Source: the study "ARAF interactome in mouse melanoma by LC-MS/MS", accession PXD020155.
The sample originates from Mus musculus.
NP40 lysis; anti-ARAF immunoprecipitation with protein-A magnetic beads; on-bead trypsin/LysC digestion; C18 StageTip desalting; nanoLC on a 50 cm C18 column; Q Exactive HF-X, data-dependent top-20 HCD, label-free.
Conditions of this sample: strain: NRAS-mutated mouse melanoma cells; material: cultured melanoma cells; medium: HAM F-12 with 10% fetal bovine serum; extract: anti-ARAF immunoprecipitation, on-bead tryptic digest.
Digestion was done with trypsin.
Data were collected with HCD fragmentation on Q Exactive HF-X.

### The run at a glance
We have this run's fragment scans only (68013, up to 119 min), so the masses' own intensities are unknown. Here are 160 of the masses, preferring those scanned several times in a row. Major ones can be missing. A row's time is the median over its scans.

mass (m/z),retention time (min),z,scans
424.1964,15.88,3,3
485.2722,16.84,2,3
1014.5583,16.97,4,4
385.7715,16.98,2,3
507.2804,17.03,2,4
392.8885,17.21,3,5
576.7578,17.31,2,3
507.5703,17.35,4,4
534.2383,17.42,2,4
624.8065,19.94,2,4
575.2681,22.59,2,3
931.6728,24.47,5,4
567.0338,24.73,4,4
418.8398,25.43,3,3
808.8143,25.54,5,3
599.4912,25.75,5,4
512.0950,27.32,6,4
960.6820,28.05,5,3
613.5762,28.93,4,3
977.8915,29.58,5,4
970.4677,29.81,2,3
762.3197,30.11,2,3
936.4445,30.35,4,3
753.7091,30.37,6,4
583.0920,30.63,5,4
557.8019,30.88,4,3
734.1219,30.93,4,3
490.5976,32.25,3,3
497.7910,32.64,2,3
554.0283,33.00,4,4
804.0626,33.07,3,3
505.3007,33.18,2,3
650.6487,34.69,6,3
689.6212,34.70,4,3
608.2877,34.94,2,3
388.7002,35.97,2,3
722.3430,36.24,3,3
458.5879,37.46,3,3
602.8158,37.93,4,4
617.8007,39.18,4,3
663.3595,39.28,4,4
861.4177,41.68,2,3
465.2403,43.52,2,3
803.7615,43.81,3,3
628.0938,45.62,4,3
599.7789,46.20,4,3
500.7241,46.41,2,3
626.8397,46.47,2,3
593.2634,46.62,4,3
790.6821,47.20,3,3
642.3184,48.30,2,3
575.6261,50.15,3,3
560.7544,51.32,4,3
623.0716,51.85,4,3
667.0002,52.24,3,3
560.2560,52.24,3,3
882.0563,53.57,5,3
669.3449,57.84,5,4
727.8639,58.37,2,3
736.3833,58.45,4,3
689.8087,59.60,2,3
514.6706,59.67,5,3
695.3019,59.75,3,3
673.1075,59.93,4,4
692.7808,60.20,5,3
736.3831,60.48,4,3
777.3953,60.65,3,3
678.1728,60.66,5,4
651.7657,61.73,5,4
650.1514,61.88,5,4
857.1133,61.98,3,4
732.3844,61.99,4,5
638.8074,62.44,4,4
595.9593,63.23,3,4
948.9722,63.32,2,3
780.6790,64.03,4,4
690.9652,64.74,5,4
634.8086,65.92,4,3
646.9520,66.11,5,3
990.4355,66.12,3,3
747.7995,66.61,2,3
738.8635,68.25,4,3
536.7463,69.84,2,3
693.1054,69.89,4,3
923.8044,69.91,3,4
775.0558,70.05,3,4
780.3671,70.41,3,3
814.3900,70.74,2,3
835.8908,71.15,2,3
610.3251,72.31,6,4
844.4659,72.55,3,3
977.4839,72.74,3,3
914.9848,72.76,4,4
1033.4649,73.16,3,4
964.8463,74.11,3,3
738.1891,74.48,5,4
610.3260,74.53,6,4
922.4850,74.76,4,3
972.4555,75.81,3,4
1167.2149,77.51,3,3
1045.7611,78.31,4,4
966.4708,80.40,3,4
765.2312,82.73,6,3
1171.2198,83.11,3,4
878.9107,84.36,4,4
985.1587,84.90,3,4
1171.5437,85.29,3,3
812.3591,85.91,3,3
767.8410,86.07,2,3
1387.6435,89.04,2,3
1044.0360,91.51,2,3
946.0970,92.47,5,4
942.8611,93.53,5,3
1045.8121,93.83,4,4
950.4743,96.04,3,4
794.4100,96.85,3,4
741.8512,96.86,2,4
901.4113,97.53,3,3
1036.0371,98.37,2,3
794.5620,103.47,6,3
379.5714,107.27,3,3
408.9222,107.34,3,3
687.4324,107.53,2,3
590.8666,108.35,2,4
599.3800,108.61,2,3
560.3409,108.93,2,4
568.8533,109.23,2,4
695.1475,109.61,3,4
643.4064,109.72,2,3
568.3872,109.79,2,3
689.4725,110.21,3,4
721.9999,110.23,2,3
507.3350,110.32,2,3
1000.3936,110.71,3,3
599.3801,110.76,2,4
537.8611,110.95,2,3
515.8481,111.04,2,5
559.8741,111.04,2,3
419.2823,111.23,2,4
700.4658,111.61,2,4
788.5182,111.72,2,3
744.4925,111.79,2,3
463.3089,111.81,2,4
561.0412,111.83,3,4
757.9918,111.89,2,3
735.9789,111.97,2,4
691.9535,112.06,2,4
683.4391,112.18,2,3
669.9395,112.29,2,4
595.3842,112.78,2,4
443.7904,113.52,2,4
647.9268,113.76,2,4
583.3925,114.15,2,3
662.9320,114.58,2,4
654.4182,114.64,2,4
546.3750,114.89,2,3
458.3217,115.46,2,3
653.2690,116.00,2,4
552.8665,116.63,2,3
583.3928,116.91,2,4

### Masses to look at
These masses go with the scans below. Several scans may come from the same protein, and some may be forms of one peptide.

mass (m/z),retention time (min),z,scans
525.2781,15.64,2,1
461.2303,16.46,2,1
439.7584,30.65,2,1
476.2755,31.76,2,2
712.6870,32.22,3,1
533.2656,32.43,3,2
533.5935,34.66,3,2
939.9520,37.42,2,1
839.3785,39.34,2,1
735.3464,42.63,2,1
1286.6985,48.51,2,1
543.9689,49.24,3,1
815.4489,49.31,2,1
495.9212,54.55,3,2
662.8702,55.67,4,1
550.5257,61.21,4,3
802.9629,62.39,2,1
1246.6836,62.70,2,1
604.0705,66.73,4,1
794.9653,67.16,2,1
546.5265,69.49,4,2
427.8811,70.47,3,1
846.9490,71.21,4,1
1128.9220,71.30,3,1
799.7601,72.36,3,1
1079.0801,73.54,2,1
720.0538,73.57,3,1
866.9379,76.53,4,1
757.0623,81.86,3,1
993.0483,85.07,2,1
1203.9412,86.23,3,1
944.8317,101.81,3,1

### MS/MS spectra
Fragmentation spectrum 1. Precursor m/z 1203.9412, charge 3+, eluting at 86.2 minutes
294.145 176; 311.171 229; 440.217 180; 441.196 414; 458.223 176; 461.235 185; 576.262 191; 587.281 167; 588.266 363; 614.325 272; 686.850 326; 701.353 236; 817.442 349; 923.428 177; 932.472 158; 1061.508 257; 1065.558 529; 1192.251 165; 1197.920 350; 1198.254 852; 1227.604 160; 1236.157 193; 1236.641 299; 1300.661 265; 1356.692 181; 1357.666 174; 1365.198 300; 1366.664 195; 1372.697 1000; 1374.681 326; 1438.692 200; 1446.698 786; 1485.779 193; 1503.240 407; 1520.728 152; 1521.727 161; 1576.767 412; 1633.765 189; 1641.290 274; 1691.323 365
Best candidate: QTVEFLYEENGGIPRDLYLPTIEDIKDEANK
Match confidence: almost certain
Source protein: HECT domain E3 ubiquitin protein ligase 4 (Hectd4, E9Q2E4)
Assigned peaks: y12 1372.697 | p-NH3+++ 1198.254 | y25++ 1446.698 | y18++ 1065.558 | b4-NH3 441.196 | y26++ 1503.240 | b5-NH3 588.266 | p-H2O+++ 1197.920 | y7 817.442 | y12++ 686.850 | y24++ 1365.198 | y23++ 1300.661 | y9 1061.508 | b6-NH3 701.353 | b3-H2O 311.171 | y13 1485.779 | y22++ 1236.157 | y5 576.262 | y4 461.235 | b4-H2O 440.217 | b4 458.223 | b5-H2O 587.281 | y8 932.472

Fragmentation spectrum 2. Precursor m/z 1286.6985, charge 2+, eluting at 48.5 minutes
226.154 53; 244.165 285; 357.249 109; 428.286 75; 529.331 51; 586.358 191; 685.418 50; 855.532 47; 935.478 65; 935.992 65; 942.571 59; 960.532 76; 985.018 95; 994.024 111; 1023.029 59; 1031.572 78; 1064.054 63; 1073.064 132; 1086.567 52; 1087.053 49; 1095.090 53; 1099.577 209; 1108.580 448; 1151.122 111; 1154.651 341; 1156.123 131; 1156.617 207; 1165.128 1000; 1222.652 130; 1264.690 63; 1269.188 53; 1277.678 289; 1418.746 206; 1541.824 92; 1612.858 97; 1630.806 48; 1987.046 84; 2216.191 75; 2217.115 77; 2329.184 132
Best candidate: KGLTVVTRSPDSSNVASSTVGTALPK
Match confidence: highly likely
Source protein: HECT domain E3 ubiquitin protein ligase 4 (Hectd4, E9Q2E4)
Assigned peaks: b24++ 1165.128 | b23++ 1108.580 | b11 1154.651 | p-H2O++ 1277.678 | y2 244.165 | b23-H2O++ 1099.577 | b24-NH3++ 1156.617 | y15 1418.746 | y6 586.358 | b22++ 1073.064 | b24-H2O++ 1156.123 | y25++ 1222.652 | b20++ 994.024 | y3 357.249 | b16 1612.858 | b20-H2O++ 985.018 | b15 1541.824 | b20 1987.046 | y11 1031.572 | y10 960.532 | y4 428.286 | b19-H2O++ 935.478 | b22-H2O++ 1064.054 | b9 942.571 | y2-H2O 226.154 | y5 529.331 | y7 685.418 | y17 1630.806 | b8 855.532

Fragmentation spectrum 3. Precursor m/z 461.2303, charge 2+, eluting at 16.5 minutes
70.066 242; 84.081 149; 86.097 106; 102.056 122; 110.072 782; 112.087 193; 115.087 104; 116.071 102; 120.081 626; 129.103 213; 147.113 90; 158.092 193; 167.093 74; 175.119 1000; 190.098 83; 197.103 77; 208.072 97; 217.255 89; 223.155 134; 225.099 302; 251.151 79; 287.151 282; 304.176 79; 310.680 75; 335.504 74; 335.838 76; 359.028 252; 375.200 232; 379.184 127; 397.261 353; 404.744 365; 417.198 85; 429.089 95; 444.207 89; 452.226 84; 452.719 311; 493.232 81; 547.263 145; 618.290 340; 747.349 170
Best candidate: FRNEAER
Match confidence: highly likely
Source protein: HECT domain E3 ubiquitin protein ligase 4 (Hectd4, E9Q2E4)
Assigned peaks: y1 175.119 | imm(F) 120.081 | b5 618.290 | p-NH3++ 452.719 | b2-NH3 287.151 | y3 375.200 | y1-NH3 158.092 | imm(R-NH3) 112.087 | b6 747.349 | b4 547.263 | y6-NH3++ 379.184 | imm(E) 102.056 | p-H2O++ 452.226 | b2 304.176

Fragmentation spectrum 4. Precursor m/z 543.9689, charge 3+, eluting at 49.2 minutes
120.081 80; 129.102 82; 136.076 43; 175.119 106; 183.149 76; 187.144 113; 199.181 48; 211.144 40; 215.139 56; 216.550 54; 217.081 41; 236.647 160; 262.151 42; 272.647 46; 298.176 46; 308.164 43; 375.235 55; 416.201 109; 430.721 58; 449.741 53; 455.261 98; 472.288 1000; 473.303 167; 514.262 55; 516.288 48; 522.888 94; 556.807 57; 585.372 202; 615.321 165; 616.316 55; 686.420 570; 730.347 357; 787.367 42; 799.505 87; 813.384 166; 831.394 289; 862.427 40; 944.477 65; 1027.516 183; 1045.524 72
Best candidate: RTSQAADTLTIPLSR
Match confidence: almost certain
Source protein: HECT domain E3 ubiquitin protein ligase 4 (Hectd4, E9Q2E4)
Assigned peaks: y4 472.288 | y6 686.420 | b7 730.347 | b8 831.394 | y5 585.372 | b10-H2O 1027.516 | b8-H2O 813.384 | b6 615.321 | y4++ 236.647 | int. TL-CO 187.144 | b8++ 416.201 | y1 175.119 | y4-NH3 455.261 | y7 799.505 | int. IP-CO 183.149 | b10 1045.524 | b9 944.477 | int. TL 215.139 | b10-H2O++ 514.262 | y3 375.235 | b5++ 272.647 | int. PLS 298.176 | b6++ 308.164 | y2 262.151 | int. DT 217.081 | int. IP 211.144

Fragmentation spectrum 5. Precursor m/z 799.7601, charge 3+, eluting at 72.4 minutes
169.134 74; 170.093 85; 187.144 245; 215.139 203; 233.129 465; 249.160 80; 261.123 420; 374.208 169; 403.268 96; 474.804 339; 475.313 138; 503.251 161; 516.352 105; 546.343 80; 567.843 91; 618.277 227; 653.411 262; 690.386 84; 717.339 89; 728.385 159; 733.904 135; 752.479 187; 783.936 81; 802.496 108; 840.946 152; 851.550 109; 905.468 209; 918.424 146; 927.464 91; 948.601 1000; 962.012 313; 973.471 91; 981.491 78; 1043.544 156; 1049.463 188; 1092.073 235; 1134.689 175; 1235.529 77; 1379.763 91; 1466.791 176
Best candidate: LTPYLEDVSGGMWPVVHIQKK
Match confidence: almost certain
Source protein: HECT domain E3 ubiquitin protein ligase 4 (Hectd4, E9Q2E4)
Assigned peaks: y8 948.601 | int. PY-CO 233.129 | int. PY 261.123 | y8++ 474.804 | y17++ 962.012 | y5 653.411 | a2 187.144 | y19++ 1092.073 | int. PYLED 618.277 | y16++ 905.468 | b2 215.139 | y6 752.479 | y13 1466.791 | y9 1134.689 | int. PYL 374.208 | int. PYLE 503.251 | y19+++ 728.385 | y18++ 1043.544 | y15++ 840.946 | y13++ 733.904 | y7 851.550 | y4 516.352 | y3 403.268 | y9++ 567.843 | y12 1379.763 | y12++ 690.386 | int. PVVHI 546.343

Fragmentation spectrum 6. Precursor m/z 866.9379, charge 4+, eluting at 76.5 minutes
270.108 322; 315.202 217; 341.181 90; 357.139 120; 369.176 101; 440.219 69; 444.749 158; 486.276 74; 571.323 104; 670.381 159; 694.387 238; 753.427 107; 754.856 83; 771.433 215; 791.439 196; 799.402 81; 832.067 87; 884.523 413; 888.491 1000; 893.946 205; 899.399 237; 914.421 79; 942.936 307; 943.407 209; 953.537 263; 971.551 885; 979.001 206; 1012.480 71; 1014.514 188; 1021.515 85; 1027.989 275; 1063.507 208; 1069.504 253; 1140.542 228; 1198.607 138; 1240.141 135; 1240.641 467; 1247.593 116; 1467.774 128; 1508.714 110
Best candidate: SVRLDVTLSPGDVAGIGWERTEGT[+79.9663]PPPPGQPAK
Match confidence: highly likely
Next best: SVRLDVTLSPGDVAGIGWERT[+79.9663]EGTPPPPGQPAK (less likely)
Source protein: HECT domain E3 ubiquitin protein ligase 4 (Hectd4, E9Q2E4)
Assigned peaks (top candidate): y9 888.491 | b9 971.551 | b12 1240.641 | b8 884.523 | int. PGD 270.108 | y17++ 942.936 | y19++ 1027.989 | b9-H2O 953.537 | y10 1069.504 | y7 694.387 | y3 315.202 | b7 771.433 | y20++ 1063.507 | y19-H3PO4++ 979.001 | y17-H3PO4++ 893.946 | y8 791.439 | y20-H3PO4++ 1014.514 | b6 670.381 | y9++ 444.749 | b23++ 1198.607 | b24-H3PO4++ 1240.141 | b15 1467.774 | int. SPGD 357.139 | y24++ 1247.593 | b7-H2O 753.427 | b5 571.323 | int. PGDV 369.176 | y24+++ 832.067 | b23+++ 799.402 | y16++ 914.421 | b9++ 486.276

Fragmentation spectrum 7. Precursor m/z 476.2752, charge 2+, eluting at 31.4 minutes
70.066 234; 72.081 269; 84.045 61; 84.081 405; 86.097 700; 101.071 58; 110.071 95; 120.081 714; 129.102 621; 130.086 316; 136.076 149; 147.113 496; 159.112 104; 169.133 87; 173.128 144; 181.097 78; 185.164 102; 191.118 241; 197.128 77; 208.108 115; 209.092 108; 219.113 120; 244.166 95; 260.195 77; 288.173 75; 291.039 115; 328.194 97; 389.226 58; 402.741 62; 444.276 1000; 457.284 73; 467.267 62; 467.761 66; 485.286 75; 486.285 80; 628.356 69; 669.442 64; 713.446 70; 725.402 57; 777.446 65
Best candidate: FAIRGM[+15.9949]LK
Match confidence: almost certain
Source protein: HECT domain E3 ubiquitin protein ligase 4 (Hectd4, E9Q2E4)
Assigned peaks: p-CH4SO++ 444.276 | imm(F) 120.081 | imm(L/I) 86.097 | y1-H2O 129.102 | y1 147.113 | imm(K-NH3) 84.081 | y1-NH3 130.086 | a2 191.118 | b2 219.113 | y2 260.195 | b6-CH4SO 628.356 | p-NH3++ 467.761 | y6-CH4SO 669.442 | p-H2O++ 467.267 | y7++ 402.741

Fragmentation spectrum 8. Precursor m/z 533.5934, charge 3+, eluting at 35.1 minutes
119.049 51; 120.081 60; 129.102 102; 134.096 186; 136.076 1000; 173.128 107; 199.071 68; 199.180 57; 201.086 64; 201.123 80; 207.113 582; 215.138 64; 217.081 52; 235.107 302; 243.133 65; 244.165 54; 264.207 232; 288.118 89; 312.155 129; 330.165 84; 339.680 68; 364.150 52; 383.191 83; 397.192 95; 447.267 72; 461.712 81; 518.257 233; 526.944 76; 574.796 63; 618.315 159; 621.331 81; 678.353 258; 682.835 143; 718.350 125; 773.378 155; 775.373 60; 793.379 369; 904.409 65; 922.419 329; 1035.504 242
Best candidate: YAESILEN[+0.9840]GSSSGRK
Match confidence: almost certain
Source protein: HECT domain E3 ubiquitin protein ligase 4 (Hectd4, E9Q2E4)
Assigned peaks: imm(Y) 136.076 | a2 207.113 | y8 793.379 | y9 922.419 | b2 235.107 | y7 678.353 | y10 1035.504 | y10++ 518.257 | y12++ 618.315 | y13++ 682.835 | int. ESI-H2O 312.155 | y14++ 718.350 | int. SI-CO 173.128 | y1-H2O 129.102 | y8++ 397.192 | int. AES 288.118 | int. ESI 330.165 | y6 621.331 | y9++ 461.712 | int. SI 201.123 | y4 447.267 | int. ES-H2O 199.071 | y7++ 339.680 | int. LE 243.133 | int. AE 201.086 | int. LE-CO 215.138 | y11++ 574.796 | y8-H2O 775.373 | b3 364.150 | int. ES 217.081

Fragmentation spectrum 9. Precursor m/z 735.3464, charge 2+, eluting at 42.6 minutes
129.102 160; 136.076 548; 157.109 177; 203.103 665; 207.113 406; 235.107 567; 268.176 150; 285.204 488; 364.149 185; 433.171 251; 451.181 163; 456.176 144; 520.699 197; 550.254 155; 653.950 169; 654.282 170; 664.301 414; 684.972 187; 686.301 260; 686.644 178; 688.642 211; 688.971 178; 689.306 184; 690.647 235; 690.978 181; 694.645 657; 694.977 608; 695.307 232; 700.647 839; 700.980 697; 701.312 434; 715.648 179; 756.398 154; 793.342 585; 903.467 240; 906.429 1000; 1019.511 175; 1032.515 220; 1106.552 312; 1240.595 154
Compared with scan 8, this peptide measures about 129.08 Da lighter. The peaks in common include that scan's b2 and b3. Moved by the same mass: scan 8's y8 to 664.301 (y7 here), y9 to 793.342 (y8 here), y10 to 906.429 (y9 here).
Best candidate: YAESILENGSSSGR
Match confidence: almost certain
Source protein: HECT domain E3 ubiquitin protein ligase 4 (Hectd4, E9Q2E4)
Assigned peaks: y9 906.429 | y8 793.342 | b2 235.107 | imm(Y) 136.076 | y7 664.301 | a2 207.113 | y11 1106.552 | b4-H2O 433.171 | b3 364.149 | y1-H2O 157.109 | y10 1019.511 | b4 451.181 | y6 550.254

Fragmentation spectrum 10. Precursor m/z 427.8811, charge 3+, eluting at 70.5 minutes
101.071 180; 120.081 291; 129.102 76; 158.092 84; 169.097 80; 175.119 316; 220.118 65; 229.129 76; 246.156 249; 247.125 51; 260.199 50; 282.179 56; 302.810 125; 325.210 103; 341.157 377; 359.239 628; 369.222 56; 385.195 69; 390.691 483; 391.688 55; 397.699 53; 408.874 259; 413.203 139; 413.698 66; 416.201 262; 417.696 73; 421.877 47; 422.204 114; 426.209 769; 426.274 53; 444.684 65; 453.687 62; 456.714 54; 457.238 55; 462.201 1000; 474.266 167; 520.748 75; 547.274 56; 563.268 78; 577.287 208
Best candidate: GALQLGMVDIAR and a calcium ion in place of two protons (+37.947 Da), position not fixed by the fragments
Match confidence: highly likely
Source protein: HECT domain E3 ubiquitin protein ligase 4 (Hectd4, E9Q2E4)
Assigned peaks: y3 359.239 | y1 175.119 | y11+++ 408.874 | y2 246.156 | y10++ 577.287 | a2 101.071 | p-NH3+++ 422.204 | y1-NH3 158.092 | y2-NH3 229.129 | y9++ 520.748 | y10+++ 385.195 | y8++ 456.714 | int. ALQL 426.274 | p-H2O+++ 421.877

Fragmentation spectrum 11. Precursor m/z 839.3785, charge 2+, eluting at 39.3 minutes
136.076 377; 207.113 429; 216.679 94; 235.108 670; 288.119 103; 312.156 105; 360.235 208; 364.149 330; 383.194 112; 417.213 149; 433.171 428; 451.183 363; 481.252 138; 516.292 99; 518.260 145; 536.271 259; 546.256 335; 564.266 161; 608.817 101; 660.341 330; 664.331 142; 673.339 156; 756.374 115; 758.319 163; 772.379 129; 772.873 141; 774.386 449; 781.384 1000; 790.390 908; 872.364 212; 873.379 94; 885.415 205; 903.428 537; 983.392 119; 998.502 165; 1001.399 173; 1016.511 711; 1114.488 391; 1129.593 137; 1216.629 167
Compared with scan 8, this peptide measures about 78.98 Da heavier. Recurring here: that scan's b2 and b3. Shifted by that mass: that scan's y8 to 872.364, y9 to 1001.399, y10 to 1114.488.
Best candidate: YAESILENGSSS[+79.9663]GRK
Match confidence: more likely than not
Next best: YAESILENGSS[+79.9663]SGRK (less likely)
Source protein: HECT domain E3 ubiquitin protein ligase 4 (Hectd4, E9Q2E4)
Assigned peaks (top candidate): p-H3PO4++ 790.390 | y10-H3PO4 1016.511 | b2 235.108 | y9-H3PO4 903.428 | y8-H3PO4 774.386 | a2 207.113 | b4-H2O 433.171 | y10 1114.488 | imm(Y) 136.076 | b4 451.183 | b5-H2O 546.256 | y7-H3PO4 660.341 | b3 364.149 | a5 536.271 | y8 872.364 | y3 360.235 | y9 1001.399 | y12-H3PO4 1216.629 | y7 758.319 | b5 564.266 | y13-H3PO4++ 673.339 | y11-H3PO4 1129.593 | y9-H2O 983.392 | int. AES 288.119 | y12-H3PO4++ 608.817 | y5-H3PO4 516.292

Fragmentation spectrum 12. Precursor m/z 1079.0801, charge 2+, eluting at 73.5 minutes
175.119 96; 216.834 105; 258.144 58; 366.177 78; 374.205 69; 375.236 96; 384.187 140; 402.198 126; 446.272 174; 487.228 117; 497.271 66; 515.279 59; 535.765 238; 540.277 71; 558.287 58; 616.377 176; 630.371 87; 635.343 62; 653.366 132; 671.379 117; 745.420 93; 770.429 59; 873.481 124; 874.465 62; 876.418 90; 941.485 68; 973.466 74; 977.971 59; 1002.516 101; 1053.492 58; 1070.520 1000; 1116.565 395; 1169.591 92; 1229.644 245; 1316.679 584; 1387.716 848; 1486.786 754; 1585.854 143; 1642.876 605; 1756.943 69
Best candidate: GISGSIGVVASINEQEGIATVR
Match confidence: almost certain
Source protein: HECT domain E3 ubiquitin protein ligase 4 (Hectd4, E9Q2E4)
Assigned peaks: y13 1387.716 | y14 1486.786 | y16 1642.876 | y12 1316.679 | y10 1116.565 | y11 1229.644 | y6 616.377 | y4 446.272 | y15 1585.854 | b5-H2O 384.187 | b8-H2O 653.366 | b5 402.198 | y8 873.481 | y9 1002.516 | y1 175.119 | y3 375.236 | y7 745.420 | a5 374.205 | b6-H2O 497.271 | b6 515.279 | b3 258.144

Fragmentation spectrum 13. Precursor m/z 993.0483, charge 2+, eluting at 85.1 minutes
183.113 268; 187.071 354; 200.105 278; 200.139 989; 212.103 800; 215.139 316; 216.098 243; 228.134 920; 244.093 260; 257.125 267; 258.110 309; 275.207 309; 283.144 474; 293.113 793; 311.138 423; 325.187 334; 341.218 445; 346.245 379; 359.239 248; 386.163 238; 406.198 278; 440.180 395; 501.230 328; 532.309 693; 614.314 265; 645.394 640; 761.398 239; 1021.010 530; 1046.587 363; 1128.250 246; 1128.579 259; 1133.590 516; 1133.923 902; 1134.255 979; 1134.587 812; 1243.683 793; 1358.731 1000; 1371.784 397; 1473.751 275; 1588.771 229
Best candidate: SGLDQIKGALQLGMVDIAR
Match confidence: highly likely
Source protein: HECT domain E3 ubiquitin protein ligase 4 (Hectd4, E9Q2E4)
Assigned peaks: y12 1243.683 | y13 1371.784 | b5 501.230 | b6 614.314 | y3 359.239 | y7 761.398

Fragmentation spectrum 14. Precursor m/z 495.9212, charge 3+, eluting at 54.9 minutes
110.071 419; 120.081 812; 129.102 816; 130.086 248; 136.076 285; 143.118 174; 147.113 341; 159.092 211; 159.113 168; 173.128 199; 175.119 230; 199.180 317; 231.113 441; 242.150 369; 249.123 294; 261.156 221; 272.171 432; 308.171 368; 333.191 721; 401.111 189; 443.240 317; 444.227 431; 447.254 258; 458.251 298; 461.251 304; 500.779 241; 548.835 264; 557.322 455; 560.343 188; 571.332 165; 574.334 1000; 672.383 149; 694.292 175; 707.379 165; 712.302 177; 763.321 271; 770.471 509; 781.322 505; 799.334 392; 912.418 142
Best candidate: AVHYN[-17.0265]GSSLLQWK
Match confidence: more likely than not
Source protein: HECT domain E3 ubiquitin protein ligase 4 (Hectd4, E9Q2E4), if the peptide is right
Assigned peaks: y4 574.334 | y1-H2O 129.102 | y2 333.191 | b8-H2O 781.322 | y3-NH3 444.227 | imm(H) 110.071 | b8 799.334 | int. LQ 242.150 | b3 308.171 | y1 147.113 | y3-H2O 443.240 | y3 461.251 | imm(Y) 136.076 | y1-NH3 130.086 | imm(W) 159.092 | b7 712.302 | b7-H2O 694.292 | a2 143.118 | b9 912.418

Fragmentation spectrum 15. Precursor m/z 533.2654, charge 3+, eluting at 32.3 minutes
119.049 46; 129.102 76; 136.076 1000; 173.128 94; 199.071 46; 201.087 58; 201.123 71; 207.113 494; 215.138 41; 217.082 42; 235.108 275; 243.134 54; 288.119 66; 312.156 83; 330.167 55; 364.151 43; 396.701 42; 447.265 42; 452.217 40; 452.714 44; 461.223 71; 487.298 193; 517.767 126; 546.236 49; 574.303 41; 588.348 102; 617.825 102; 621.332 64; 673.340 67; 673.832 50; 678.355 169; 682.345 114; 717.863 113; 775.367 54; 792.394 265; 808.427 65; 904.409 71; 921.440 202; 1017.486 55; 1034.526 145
Against scan 8, the neutral mass is about 0.98 Da lighter. The peaks in common include scan 8's b2, b3, y4, y6 and y7. Moved by the same mass, divided by the ion's charge: scan 8's y8 to 792.394, y8++ to 396.701, y9 to 921.440, y9++ to 461.223, y10 to 1034.526.
Best candidate: YAESILENGSSSGRK
Match confidence: almost certain
Source protein: HECT domain E3 ubiquitin protein ligase 4 (Hectd4, E9Q2E4)
Assigned peaks: imm(Y) 136.076 | a2 207.113 | b2 235.108 | y8 792.394 | y9 921.440 | y7 678.355 | y10 1034.526 | y10++ 517.767 | y13++ 682.345 | y14++ 717.863 | y12++ 617.825 | int. SI-CO 173.128 | int. ESI-H2O 312.156 | y1-H2O 129.102 | y9-NH3 904.409 | y9++ 461.223 | int. SI 201.123 | y13-H2O++ 673.340 | int. AES 288.119 | y6 621.332 | int. AE 201.087 | y10-NH3 1017.486 | int. ESI 330.167 | int. LE 243.134 | y8-NH3 775.367 | y13-NH3++ 673.832 | int. ES-H2O 199.071 | y9-NH3++ 452.714 | b3 364.151 | y8++ 396.701 | y4 447.265 | int. ES 217.082 | int. LE-CO 215.138 | y11++ 574.303 | y9-H2O++ 452.217

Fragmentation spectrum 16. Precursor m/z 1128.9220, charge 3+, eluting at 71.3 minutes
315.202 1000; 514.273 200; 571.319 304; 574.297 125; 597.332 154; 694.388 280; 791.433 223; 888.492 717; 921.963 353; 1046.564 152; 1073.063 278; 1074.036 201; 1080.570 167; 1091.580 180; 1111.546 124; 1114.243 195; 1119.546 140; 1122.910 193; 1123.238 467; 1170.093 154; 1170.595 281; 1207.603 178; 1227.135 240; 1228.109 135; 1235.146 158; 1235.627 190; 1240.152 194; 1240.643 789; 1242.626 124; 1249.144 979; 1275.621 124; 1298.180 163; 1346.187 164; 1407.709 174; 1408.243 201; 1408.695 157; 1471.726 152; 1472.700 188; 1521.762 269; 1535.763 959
Against scan 6, this peptide measures about 79.98 Da lighter. Shared peaks include scan 6's b5, b12, y3, y7, y8 and y9. Moved by the same mass, divided by the ion's charge: scan 6's y24++ to 1207.603.
Best candidate: SVRLDVTLSPGDVAGIGWERTEGTPPPPGQPAK
Match confidence: highly likely
Source protein: HECT domain E3 ubiquitin protein ligase 4 (Hectd4, E9Q2E4)
Assigned peaks: y3 315.202 | b24++ 1249.144 | b30++ 1535.763 | b12 1240.643 | y9 888.492 | p-NH3+++ 1123.238 | b5 571.319 | b22++ 13C 1170.595 | y7 694.388 | y21++ 1073.063 | y30++ 1521.762 | y8 791.433 | b24-H2O++ 1240.152 | p-H2O+++ 1122.910 | y24++ 1207.603 | y28++ 1407.709 | b26++ 1346.187 | b22++ 1170.093 | y6 597.332 | y11 1046.564 | b29++ 1471.726 | int. PPPPGQ 574.297 | y25-NH3++ 1242.626

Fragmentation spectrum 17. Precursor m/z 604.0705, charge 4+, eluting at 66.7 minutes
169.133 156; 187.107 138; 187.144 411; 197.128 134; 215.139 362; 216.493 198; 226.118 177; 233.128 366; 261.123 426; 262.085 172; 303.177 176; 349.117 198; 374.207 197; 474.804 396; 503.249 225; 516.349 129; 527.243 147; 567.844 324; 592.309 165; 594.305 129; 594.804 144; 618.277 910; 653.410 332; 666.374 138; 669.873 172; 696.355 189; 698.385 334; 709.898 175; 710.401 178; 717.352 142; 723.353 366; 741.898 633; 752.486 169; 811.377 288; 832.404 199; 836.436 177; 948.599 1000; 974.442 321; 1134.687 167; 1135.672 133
Relative to scan 5, this peptide measures about 15.99 Da heavier. The peaks in common include that scan's b2, y4, y5, y6, y8, y8++, y9 and y9++. Moved by the same mass, divided by the ion's charge: scan 5's y12++ to 698.385, y13++ to 741.898.
Best candidate: LTPYLEDVSGGM[+15.9949]WPVVHIQKK
Match confidence: almost certain
Source protein: HECT domain E3 ubiquitin protein ligase 4 (Hectd4, E9Q2E4)
Assigned peaks: y8 948.599 | int. PYLED 618.277 | y13++ 741.898 | int. PY 261.123 | a2 187.144 | y8++ 474.804 | int. PY-CO 233.128 | b2 215.139 | y12++ 698.385 | y5 653.410 | y9++ 567.844 | int. PYLE 503.249 | b7 832.404 | int. SGGM[+15.9949] 349.117 | int. PYL 374.207 | y13-CH4SO++ 13C 710.401 | y13-CH4SO++ 709.898 | y11++ 669.873 | int. GGM[+15.9949] 262.085 | y6 752.486 | y9 1134.687 | int. VS 187.107 | b2-H2O 197.128 | y4 516.349

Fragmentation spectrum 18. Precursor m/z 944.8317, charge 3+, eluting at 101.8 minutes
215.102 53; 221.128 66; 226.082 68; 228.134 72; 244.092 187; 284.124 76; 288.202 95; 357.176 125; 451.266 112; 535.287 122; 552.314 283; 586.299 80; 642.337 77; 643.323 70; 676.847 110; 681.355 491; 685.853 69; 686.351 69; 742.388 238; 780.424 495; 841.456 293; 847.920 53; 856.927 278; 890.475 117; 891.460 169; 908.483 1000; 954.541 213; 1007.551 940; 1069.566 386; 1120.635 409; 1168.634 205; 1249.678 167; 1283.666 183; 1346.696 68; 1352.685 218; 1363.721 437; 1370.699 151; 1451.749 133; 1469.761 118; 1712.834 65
Best candidate: TFSLHGVVLDVDSVNELVQVETYLR
Match confidence: almost certain
Source protein: HECT domain E3 ubiquitin protein ligase 4 (Hectd4, E9Q2E4)
Assigned peaks: y7 908.483 | y8 1007.551 | y6 780.424 | y5 681.355 | y11 1363.721 | y9 1120.635 | b10 1069.566 | b8 841.456 | y4 552.314 | b16++ 856.927 | b7 742.388 | b13-H2O 1352.685 | b9 954.541 | b11 1168.634 | int. NE 244.092 | b12 1283.666 | y7-NH3 891.460 | y10 1249.678 | b13 1370.699 | b14-H2O 1451.749 | int. NEL 357.176 | b10++ 535.287 | b14 1469.761 | y7-H2O 890.475 | y3 451.266 | b13-H2O++ 676.847 | y2 288.202 | b5 586.299 | b12++ 642.337 | int. VQ 228.134 | b6 643.323 | b13++ 13C 686.351 | b13++ 685.853 | y11-NH3 1346.696 | int. NE-H2O 226.082 | a2 221.128 | b16 1712.834 | b16-H2O++ 847.920 | int. DV 215.102

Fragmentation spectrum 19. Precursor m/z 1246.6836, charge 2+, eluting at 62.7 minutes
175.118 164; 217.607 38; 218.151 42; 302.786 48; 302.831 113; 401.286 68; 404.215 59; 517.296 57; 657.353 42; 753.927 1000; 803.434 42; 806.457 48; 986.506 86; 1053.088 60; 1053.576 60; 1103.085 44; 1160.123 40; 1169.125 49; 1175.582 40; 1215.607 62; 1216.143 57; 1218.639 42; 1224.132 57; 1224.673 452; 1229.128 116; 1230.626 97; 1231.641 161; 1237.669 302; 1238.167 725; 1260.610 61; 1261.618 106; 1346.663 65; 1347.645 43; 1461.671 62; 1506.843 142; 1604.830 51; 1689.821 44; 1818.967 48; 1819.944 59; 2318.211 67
Best candidate: TATNGLVTLDNTNLQIHRELLR
Match confidence: highly likely
Source protein: HECT domain E3 ubiquitin protein ligase 4 (Hectd4, E9Q2E4)
Assigned peaks: y12++ 753.927 | p-NH3++ 1238.167 | p-H2O++ 1237.669 | y1 175.118 | y12 1506.843 | b10 986.506 | y3 401.286 | b21 2318.211 | y18++ 1053.088 | y13-NH3 1604.830 | y6-NH3 806.457 | y15-NH3 1818.967 | b20++ 1103.085 | b7 657.353

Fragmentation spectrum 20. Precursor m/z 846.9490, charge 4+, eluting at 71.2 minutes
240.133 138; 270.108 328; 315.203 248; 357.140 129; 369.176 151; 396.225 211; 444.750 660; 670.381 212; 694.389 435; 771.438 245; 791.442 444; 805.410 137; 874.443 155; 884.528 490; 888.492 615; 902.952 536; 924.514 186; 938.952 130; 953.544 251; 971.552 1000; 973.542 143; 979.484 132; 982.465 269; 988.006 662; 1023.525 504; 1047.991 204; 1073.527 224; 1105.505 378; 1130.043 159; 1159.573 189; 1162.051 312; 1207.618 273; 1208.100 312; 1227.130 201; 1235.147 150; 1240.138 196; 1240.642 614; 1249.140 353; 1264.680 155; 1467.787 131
Same neutral mass as scan 16, at another charge and at about the same time. Shared peaks include that scan's b24++, y3, y7, y8, y9 and y24++.
Best candidate: SVRLDVTLSPGDVAGIGWERTEGTPPPPGQPAK
Match confidence: highly likely
Source protein: HECT domain E3 ubiquitin protein ligase 4 (Hectd4, E9Q2E4)
Assigned peaks: b9 971.552 | y19++ 988.006 | y9++ 444.750 | y9 888.492 | y17++ 902.952 | y20++ 1023.525 | b8 884.528 | y8 791.442 | y7 694.389 | b24++ 1249.140 | int. PGD 270.108 | y24++ 1207.618 | b9-H2O 953.544 | y3 315.203 | b7 771.438 | y8++ 396.225 | b24-H2O++ 1240.138 | y16++ 874.443 | int. PGDV 369.176 | y24+++ 805.410 | y19-NH3++ 979.484 | b15 1467.787 | int. SPGD 357.140

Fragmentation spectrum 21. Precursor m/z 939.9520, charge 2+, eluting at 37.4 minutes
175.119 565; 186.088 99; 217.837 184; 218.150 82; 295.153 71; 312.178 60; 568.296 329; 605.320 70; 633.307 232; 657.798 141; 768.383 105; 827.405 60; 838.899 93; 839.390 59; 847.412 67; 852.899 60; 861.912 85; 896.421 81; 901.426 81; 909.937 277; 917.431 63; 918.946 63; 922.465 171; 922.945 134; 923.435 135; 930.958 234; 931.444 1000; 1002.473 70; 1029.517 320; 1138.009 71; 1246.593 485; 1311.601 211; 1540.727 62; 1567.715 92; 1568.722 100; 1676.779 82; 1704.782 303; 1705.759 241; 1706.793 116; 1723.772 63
Best candidate: ANFGSRPFAYAEGQAHR
Match confidence: almost certain
Source protein: HECT domain E3 ubiquitin protein ligase 4 (Hectd4, E9Q2E4)
Assigned peaks: y8 931.444 | y1 175.119 | y11 1246.593 | y5 568.296 | b16 1704.782 | p-H2O++ 930.958 | b6 633.307 | b12 1311.601 | y7 768.383 | b15 13C 1568.722 | b2 186.088 | y15-NH3++ 838.899 | b15 1567.715 | y15-NH3 1676.779 | y2-NH3 295.153 | y9 1002.473 | y15++ 847.412 | y2 312.178 | b16++ 852.899

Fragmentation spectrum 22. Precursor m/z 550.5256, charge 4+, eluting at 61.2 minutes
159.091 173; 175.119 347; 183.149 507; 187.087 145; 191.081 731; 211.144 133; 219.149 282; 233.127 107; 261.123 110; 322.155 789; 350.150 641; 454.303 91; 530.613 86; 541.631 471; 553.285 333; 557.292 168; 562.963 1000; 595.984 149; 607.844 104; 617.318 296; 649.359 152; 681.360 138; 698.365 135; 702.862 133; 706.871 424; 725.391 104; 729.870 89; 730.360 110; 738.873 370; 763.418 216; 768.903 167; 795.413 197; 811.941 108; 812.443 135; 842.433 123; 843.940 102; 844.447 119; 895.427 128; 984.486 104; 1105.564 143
Best candidate: YWYPIDM[+15.9949]LERPPAGYRR
Match confidence: highly likely
Source protein: HECT domain E3 ubiquitin protein ligase 4 (Hectd4, E9Q2E4)
Assigned peaks: y14+++ 562.963 | a2 322.155 | b2 350.150 | int. PI-CO 183.149 | y12-CH4SO++ 706.871 | y12++ 738.873 | y1 175.119 | y15+++ 617.318 | y13-CH4SO++ 763.418 | y13++ 795.413 | imm(W) 159.091 | y11-CH4SO++ 649.359 | y11++ 681.360 | y14-CH4SO++ 13C 812.443 | int. PI 211.144 | y14++ 13C 844.447 | int. YP 261.123 | y12-NH3++ 730.360 | y14-CH4SO++ 811.941 | int. YP-CO 233.127 | y10++ 607.844 | y14++ 843.940 | y12-H2O++ 729.870 | y13+++ 530.613

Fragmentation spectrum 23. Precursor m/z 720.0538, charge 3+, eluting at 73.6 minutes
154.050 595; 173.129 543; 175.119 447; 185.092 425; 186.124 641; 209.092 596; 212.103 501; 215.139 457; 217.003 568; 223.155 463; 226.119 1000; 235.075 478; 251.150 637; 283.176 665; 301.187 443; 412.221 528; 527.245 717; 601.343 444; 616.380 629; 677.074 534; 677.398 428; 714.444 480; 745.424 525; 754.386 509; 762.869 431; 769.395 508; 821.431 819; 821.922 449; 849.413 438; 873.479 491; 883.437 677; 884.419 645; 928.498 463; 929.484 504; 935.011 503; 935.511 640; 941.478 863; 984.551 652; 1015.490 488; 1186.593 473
Best candidate: GISGSIGVVASINEQEGIATVR with an M+1 precursor
Match confidence: about even
Source protein: HECT domain E3 ubiquitin protein ligase 4 (Hectd4, E9Q2E4), if the peptide is right
Assigned peaks: y6 616.380 | y7 745.424 | y8 873.479 | b11 928.498 | y1 175.119

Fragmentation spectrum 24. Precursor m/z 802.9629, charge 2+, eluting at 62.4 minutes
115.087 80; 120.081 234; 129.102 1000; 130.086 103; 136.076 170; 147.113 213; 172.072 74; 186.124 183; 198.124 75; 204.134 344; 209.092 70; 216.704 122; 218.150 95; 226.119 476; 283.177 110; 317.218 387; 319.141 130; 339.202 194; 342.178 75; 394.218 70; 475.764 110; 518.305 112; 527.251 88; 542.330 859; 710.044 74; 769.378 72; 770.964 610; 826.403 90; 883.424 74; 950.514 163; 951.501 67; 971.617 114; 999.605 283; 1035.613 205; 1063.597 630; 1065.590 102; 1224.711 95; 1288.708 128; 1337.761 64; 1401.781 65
Best candidate: VLSRALM[+15.9949]YIPQLGK
Match confidence: highly likely
Source protein: HECT domain E3 ubiquitin protein ligase 4 (Hectd4, E9Q2E4)
Assigned peaks: y1-H2O 129.102 | y5 542.330 | b9 1063.597 | p-CH4SO++ 770.964 | y3 317.218 | y2 204.134 | b9-CH4SO 999.605 | y1 147.113 | int. IPQ 339.202 | y2-H2O 186.124 | imm(Y) 136.076 | b8 950.514 | b11 1288.708 | b8++ 475.764 | y1-NH3 130.086 | b11-CH4SO 1224.711 | b12 1401.781

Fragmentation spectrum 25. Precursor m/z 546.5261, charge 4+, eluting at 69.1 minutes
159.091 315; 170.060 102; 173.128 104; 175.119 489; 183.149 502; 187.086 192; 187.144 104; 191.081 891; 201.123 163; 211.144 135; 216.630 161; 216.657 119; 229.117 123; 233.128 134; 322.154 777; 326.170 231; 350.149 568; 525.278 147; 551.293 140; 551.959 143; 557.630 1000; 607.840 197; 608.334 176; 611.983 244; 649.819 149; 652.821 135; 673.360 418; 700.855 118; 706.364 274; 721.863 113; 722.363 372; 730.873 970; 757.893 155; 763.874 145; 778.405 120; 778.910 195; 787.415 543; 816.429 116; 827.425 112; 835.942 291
Against scan 22, the neutral mass is about 16.00 Da lighter. The peaks in common include that scan's b2, y1 and y10++. Shifted by that mass, divided by the ion's charge: scan 22's y11++ to 673.360, y12++ to 730.873, y13++ to 787.415, y13+++ to 525.278, y14++ to 835.942.
Best candidate: YWYPIDMLERPPAGYRR
Match confidence: almost certain
Source protein: HECT domain E3 ubiquitin protein ligase 4 (Hectd4, E9Q2E4)
Assigned peaks: y14+++ 557.630 | y12++ 730.873 | a2 322.154 | b2 350.149 | y13++ 787.415 | int. PI-CO 183.149 | y1 175.119 | y11++ 673.360 | y12-NH3++ 722.363 | imm(W) 159.091 | y14++ 835.942 | y15+++ 611.983 | int. PID 326.170 | y10++ 607.840 | y13-H2O++ 13C 778.910 | int. ID-CO 201.123 | y13+++ 525.278 | y9++ 551.293 | int. PI 211.144 | int. ID 229.117 | y13-H2O++ 778.405 | y12-H2O++ 721.863 | y14-NH3++ 827.425

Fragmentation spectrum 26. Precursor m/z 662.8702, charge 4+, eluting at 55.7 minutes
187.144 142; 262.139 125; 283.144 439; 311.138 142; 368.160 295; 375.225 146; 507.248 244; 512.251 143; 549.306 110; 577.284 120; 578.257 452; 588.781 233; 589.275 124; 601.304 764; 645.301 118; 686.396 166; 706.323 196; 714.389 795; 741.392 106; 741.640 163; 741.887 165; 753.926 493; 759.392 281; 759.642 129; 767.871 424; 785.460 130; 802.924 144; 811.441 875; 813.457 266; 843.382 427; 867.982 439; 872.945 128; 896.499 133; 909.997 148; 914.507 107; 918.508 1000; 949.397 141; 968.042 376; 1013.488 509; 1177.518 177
Best candidate: RTATNGLVTLDNTNLQIHRELLR
Match confidence: highly likely
Source protein: HECT domain E3 ubiquitin protein ligase 4 (Hectd4, E9Q2E4)
Assigned peaks: y15++ 918.508 | y13++ 811.441 | b7 714.389 | b6 601.304 | y12++ 753.926 | y14++ 867.982 | y16++ 968.042 | b8 813.457 | a7 686.396 | y15-NH3++ 909.997 | y13-NH3++ 802.924 | b9-H2O 896.499 | a8 785.460 | b9 914.507

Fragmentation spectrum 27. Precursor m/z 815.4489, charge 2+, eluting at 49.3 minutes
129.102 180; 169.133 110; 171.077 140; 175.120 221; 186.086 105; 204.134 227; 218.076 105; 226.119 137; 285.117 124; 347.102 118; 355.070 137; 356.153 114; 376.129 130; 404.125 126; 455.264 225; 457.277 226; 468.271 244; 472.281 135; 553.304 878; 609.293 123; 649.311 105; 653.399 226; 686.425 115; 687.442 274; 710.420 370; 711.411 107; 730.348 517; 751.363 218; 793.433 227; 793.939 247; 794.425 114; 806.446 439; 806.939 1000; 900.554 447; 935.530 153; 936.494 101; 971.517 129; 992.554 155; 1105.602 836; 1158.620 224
Same neutral mass as scan 4, at another charge and at about the same time. Shared peaks include that scan's b7, y1, y4 and y6.
Best candidate: RTSQAADTLTIPLSR
Match confidence: highly likely
Source protein: HECT domain E3 ubiquitin protein ligase 4 (Hectd4, E9Q2E4)
Assigned peaks: p-NH3++ 806.939 | b7 730.348 | y8 900.554 | p-H2O++ 806.446 | y4-NH3 455.264 | b11 1158.620 | y1 175.120 | y4 472.281 | y6 686.425

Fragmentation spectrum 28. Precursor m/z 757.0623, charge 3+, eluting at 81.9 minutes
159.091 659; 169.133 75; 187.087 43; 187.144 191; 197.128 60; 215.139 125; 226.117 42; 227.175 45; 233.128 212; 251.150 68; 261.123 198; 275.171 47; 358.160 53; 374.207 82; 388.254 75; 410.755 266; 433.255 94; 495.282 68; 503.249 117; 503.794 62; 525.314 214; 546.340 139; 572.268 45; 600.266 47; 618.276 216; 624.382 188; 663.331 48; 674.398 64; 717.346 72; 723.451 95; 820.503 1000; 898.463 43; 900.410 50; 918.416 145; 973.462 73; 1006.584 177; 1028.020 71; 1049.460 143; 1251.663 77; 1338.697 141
Relative to scan 5, the neutral mass is about 128.09 Da lighter. Recurring here: that scan's b2. Shifted by that mass: that scan's y3 to 275.171 (y2 here), y4 to 388.254 (y3 here), y5 to 525.314 (y4 here), y6 to 624.382 (y5 here), y7 to 723.451 (y6 here).
Best candidate: LTPYLEDVSGGMWPVVHIQK
Match confidence: almost certain
Source protein: HECT domain E3 ubiquitin protein ligase 4 (Hectd4, E9Q2E4)
Assigned peaks: y7 820.503 | imm(W) 159.091 | y7++ 410.755 | int. PYLED 618.276 | y4 525.314 | int. PY-CO 233.128 | int. PY 261.123 | a2 187.144 | y5 624.382 | y8 1006.584 | y12 1338.697 | int. PVVHI 546.340 | b2 215.139 | int. PYLE 503.249 | y6 723.451 | int. PVVH 433.255 | int. PYL 374.207 | y11 1251.663 | y3 388.254 | int. PYLEDV 717.346 | y18++ 1028.020 | int. HI 251.150 | y8-NH3++ 495.282 | int. PVVHIQ 674.398 | y8++ 503.794 | b2-H2O 197.128 | int. LED 358.160 | y2 275.171

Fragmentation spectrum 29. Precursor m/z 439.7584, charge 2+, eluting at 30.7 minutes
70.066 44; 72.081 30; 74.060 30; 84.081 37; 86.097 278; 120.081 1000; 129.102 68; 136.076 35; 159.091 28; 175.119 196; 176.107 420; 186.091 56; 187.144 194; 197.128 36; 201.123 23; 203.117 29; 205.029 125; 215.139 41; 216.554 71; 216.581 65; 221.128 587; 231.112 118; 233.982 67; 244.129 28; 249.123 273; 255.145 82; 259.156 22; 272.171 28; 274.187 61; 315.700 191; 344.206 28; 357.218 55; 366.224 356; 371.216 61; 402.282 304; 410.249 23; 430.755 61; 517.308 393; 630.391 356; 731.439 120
Best candidate: FTIDKVR
Match confidence: almost certain
Source protein: HECT domain E3 ubiquitin protein ligase 4 (Hectd4, E9Q2E4)
Assigned peaks: imm(F) 120.081 | a2 221.128 | y4 517.308 | y5 630.391 | y6++ 366.224 | y3 402.282 | imm(L/I) 86.097 | b2 249.123 | y1 175.119 | int. TI-CO 187.144 | y5++ 315.700 | y6 731.439 | b2-H2O 231.112 | y2 274.187 | p-H2O++ 430.755 | y6-H2O++ 357.218 | int. TI 215.139 | imm(K-NH3) 84.081 | int. TI-H2O 197.128 | imm(T) 74.060 | imm(V) 72.081 | int. DK 244.129 | y4++ 259.156

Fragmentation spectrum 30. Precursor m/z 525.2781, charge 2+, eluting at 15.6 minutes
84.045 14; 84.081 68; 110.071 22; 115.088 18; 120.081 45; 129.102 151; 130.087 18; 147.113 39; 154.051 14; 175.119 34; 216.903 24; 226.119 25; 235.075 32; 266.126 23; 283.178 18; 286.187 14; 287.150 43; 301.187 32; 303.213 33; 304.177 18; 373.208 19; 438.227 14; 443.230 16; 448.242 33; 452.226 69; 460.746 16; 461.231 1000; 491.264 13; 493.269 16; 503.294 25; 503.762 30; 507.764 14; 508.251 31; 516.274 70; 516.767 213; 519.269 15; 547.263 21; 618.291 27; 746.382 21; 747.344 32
Relative to scan 3, the neutral mass is about 128.10 Da heavier. The peaks in common include scan 3's b2, b4 and b6. Moved by the same mass: scan 3's y1 to 303.213 (y2 here), y3 to 503.294 (y4 here).
Best candidate: FRNEAERK
Match confidence: almost certain
Source protein: HECT domain E3 ubiquitin protein ligase 4 (Hectd4, E9Q2E4)
Assigned peaks: p-NH3++ 516.767 | y1-H2O 129.102 | p-H2O++ 516.274 | b7++ 452.226 | imm(K-NH3) 84.081 | imm(F) 120.081 | b2-NH3 287.150 | y1 147.113 | y2 303.213 | b6 747.344 | y4 503.294 | y6 746.382 | b4 547.263 | y1-NH3 130.087 | b2 304.177 | y7-NH3++ 443.230 | a4 519.269 | imm(E-H2O) 84.045 | y2-NH3 286.187

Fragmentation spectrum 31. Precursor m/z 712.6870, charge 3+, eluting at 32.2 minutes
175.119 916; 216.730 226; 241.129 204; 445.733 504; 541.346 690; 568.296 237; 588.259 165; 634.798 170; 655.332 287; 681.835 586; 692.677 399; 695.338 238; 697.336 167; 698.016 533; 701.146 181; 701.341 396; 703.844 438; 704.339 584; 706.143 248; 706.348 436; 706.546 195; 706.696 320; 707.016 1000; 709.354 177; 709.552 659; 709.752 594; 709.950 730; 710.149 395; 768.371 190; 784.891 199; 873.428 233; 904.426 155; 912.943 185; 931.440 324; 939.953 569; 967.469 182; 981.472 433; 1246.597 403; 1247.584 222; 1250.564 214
Relative to scan 21, this peptide measures about 257.15 Da heavier. The peaks in common include scan 21's y1, y5, y7, y8 and y11. Moved by the same mass, divided by the ion's charge: scan 21's b16++ to 981.472 (b18++ here).
Best candidate: TRANFGSRPFAYAEGQAHR
Match confidence: almost certain
Source protein: HECT domain E3 ubiquitin protein ligase 4 (Hectd4, E9Q2E4)
Assigned peaks: p-NH3+++ 707.016 | y1 175.119 | y17++ 939.953 | b8++ 445.733 | b18++ 981.472 | y11 1246.597 | y8 931.440 | y5 568.296 | b8-NH3 873.428 | b2-NH3 241.129 | b14++ 784.891 | y7 768.371 | b17++ 912.943 | y6 697.336 | y16++ 904.426

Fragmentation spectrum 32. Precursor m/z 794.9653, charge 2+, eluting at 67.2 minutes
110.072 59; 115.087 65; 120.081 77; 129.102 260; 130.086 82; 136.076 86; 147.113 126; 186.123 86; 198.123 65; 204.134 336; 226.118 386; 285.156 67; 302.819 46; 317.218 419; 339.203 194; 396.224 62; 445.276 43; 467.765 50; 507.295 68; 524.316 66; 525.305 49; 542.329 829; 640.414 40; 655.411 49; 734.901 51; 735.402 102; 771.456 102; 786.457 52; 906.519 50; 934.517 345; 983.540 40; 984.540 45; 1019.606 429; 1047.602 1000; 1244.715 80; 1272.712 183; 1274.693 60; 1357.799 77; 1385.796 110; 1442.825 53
Compared with scan 24, the neutral mass is about 16.00 Da lighter. Shared peaks include scan 24's y1, y2, y3 and y5. Shifted by that mass, divided by the ion's charge: that scan's b8 to 934.517, b8++ to 467.765, b9 to 1047.602, b11 to 1272.712, b12 to 1385.796.
Best candidate: VLSRALMYIPQLGK
Match confidence: almost certain
Source protein: HECT domain E3 ubiquitin protein ligase 4 (Hectd4, E9Q2E4)
Assigned peaks: b9 1047.602 | y5 542.329 | a9 1019.606 | y3 317.218 | int. PQ 226.118 | b8 934.517 | y2 204.134 | y1-H2O 129.102 | int. IPQ 339.203 | b11 1272.712 | y1 147.113 | b12 1385.796 | b7 771.456 | y2-H2O 186.123 | imm(Y) 136.076 | y1-NH3 130.086 | a11 1244.715 | a12 1357.799 | int. PQ-CO 198.123 | int. PQLG 396.224 | b13 1442.825 | p-NH3++ 786.457 | b8++ 467.765 | a8 906.519 | y6 655.411 | y5-NH3 525.305 | y4 445.276 | b6 640.414

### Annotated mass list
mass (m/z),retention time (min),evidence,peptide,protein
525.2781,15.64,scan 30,FRNEAERK,Hectd4
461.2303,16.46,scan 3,FRNEAER,Hectd4
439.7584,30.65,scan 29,FTIDKVR,Hectd4
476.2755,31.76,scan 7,FAIRGM[+15.9949]LK,Hectd4
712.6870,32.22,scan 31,TRANFGSRPFAYAEGQAHR,Hectd4
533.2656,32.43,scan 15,YAESILENGSSSGRK,Hectd4
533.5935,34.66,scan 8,YAESILEN[+0.9840]GSSSGRK,Hectd4
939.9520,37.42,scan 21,ANFGSRPFAYAEGQAHR,Hectd4
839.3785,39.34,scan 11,YAESILENGSSS[+79.9663]GRK (site uncertain),Hectd4
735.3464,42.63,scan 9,YAESILENGSSSGR,Hectd4
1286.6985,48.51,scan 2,KGLTVVTRSPDSSNVASSTVGTALPK,Hectd4
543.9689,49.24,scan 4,RTSQAADTLTIPLSR,Hectd4
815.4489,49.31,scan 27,RTSQAADTLTIPLSR,Hectd4
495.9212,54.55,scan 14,AVHYN[-17.0265]GSSLLQWK (uncertain),"Hectd4, if the peptide is right"
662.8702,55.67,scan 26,RTATNGLVTLDNTNLQIHRELLR,Hectd4
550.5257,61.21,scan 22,YWYPIDM[+15.9949]LERPPAGYRR,Hectd4
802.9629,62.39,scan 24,VLSRALM[+15.9949]YIPQLGK,Hectd4
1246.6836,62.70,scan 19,TATNGLVTLDNTNLQIHRELLR,Hectd4
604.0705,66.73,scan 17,LTPYLEDVSGGM[+15.9949]WPVVHIQKK,Hectd4
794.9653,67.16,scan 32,VLSRALMYIPQLGK,Hectd4
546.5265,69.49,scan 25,YWYPIDMLERPPAGYRR,Hectd4
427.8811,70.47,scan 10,GALQLGMVDIAR with a calcium ion in place of two protons (+37.947 Da) (unlocalised),Hectd4
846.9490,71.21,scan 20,SVRLDVTLSPGDVAGIGWERTEGTPPPPGQPAK,Hectd4
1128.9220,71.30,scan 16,SVRLDVTLSPGDVAGIGWERTEGTPPPPGQPAK,Hectd4
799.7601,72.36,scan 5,LTPYLEDVSGGMWPVVHIQKK,Hectd4
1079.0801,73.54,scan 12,GISGSIGVVASINEQEGIATVR,Hectd4
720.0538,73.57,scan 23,GISGSIGVVASINEQEGIATVR with an M+1 precursor (uncertain),"Hectd4, if the peptide is right"
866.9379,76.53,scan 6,SVRLDVTLSPGDVAGIGWERTEGT[+79.9663]PPPPGQPAK (site uncertain),Hectd4
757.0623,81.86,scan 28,LTPYLEDVSGGMWPVVHIQK,Hectd4
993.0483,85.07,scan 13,SGLDQIKGALQLGMVDIAR,Hectd4
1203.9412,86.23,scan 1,QTVEFLYEENGGIPRDLYLPTIEDIKDEANK,Hectd4
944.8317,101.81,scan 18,TFSLHGVVLDVDSVNELVQVETYLR,Hectd4

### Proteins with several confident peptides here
- Scans 1, 2, 3, 4, 5, 6, 7, 8, 9, 10, 11, 12, 13, 15, 16, 17, 18, 19, 20, 21, 22, 24, 25, 26, 27, 28, 29, 30, 31 and 32: 22 peptides of HECT domain E3 ubiquitin protein ligase 4 (Hectd4, E9Q2E4). These scans cover residues 2114-2142, 2179-2200, 2208-2222, 2480-2512, 2524-2544, 2548-2566, 2692-2815 and 2823-2861 of its 4418 residues. Scans 14 and 23 may belong here too.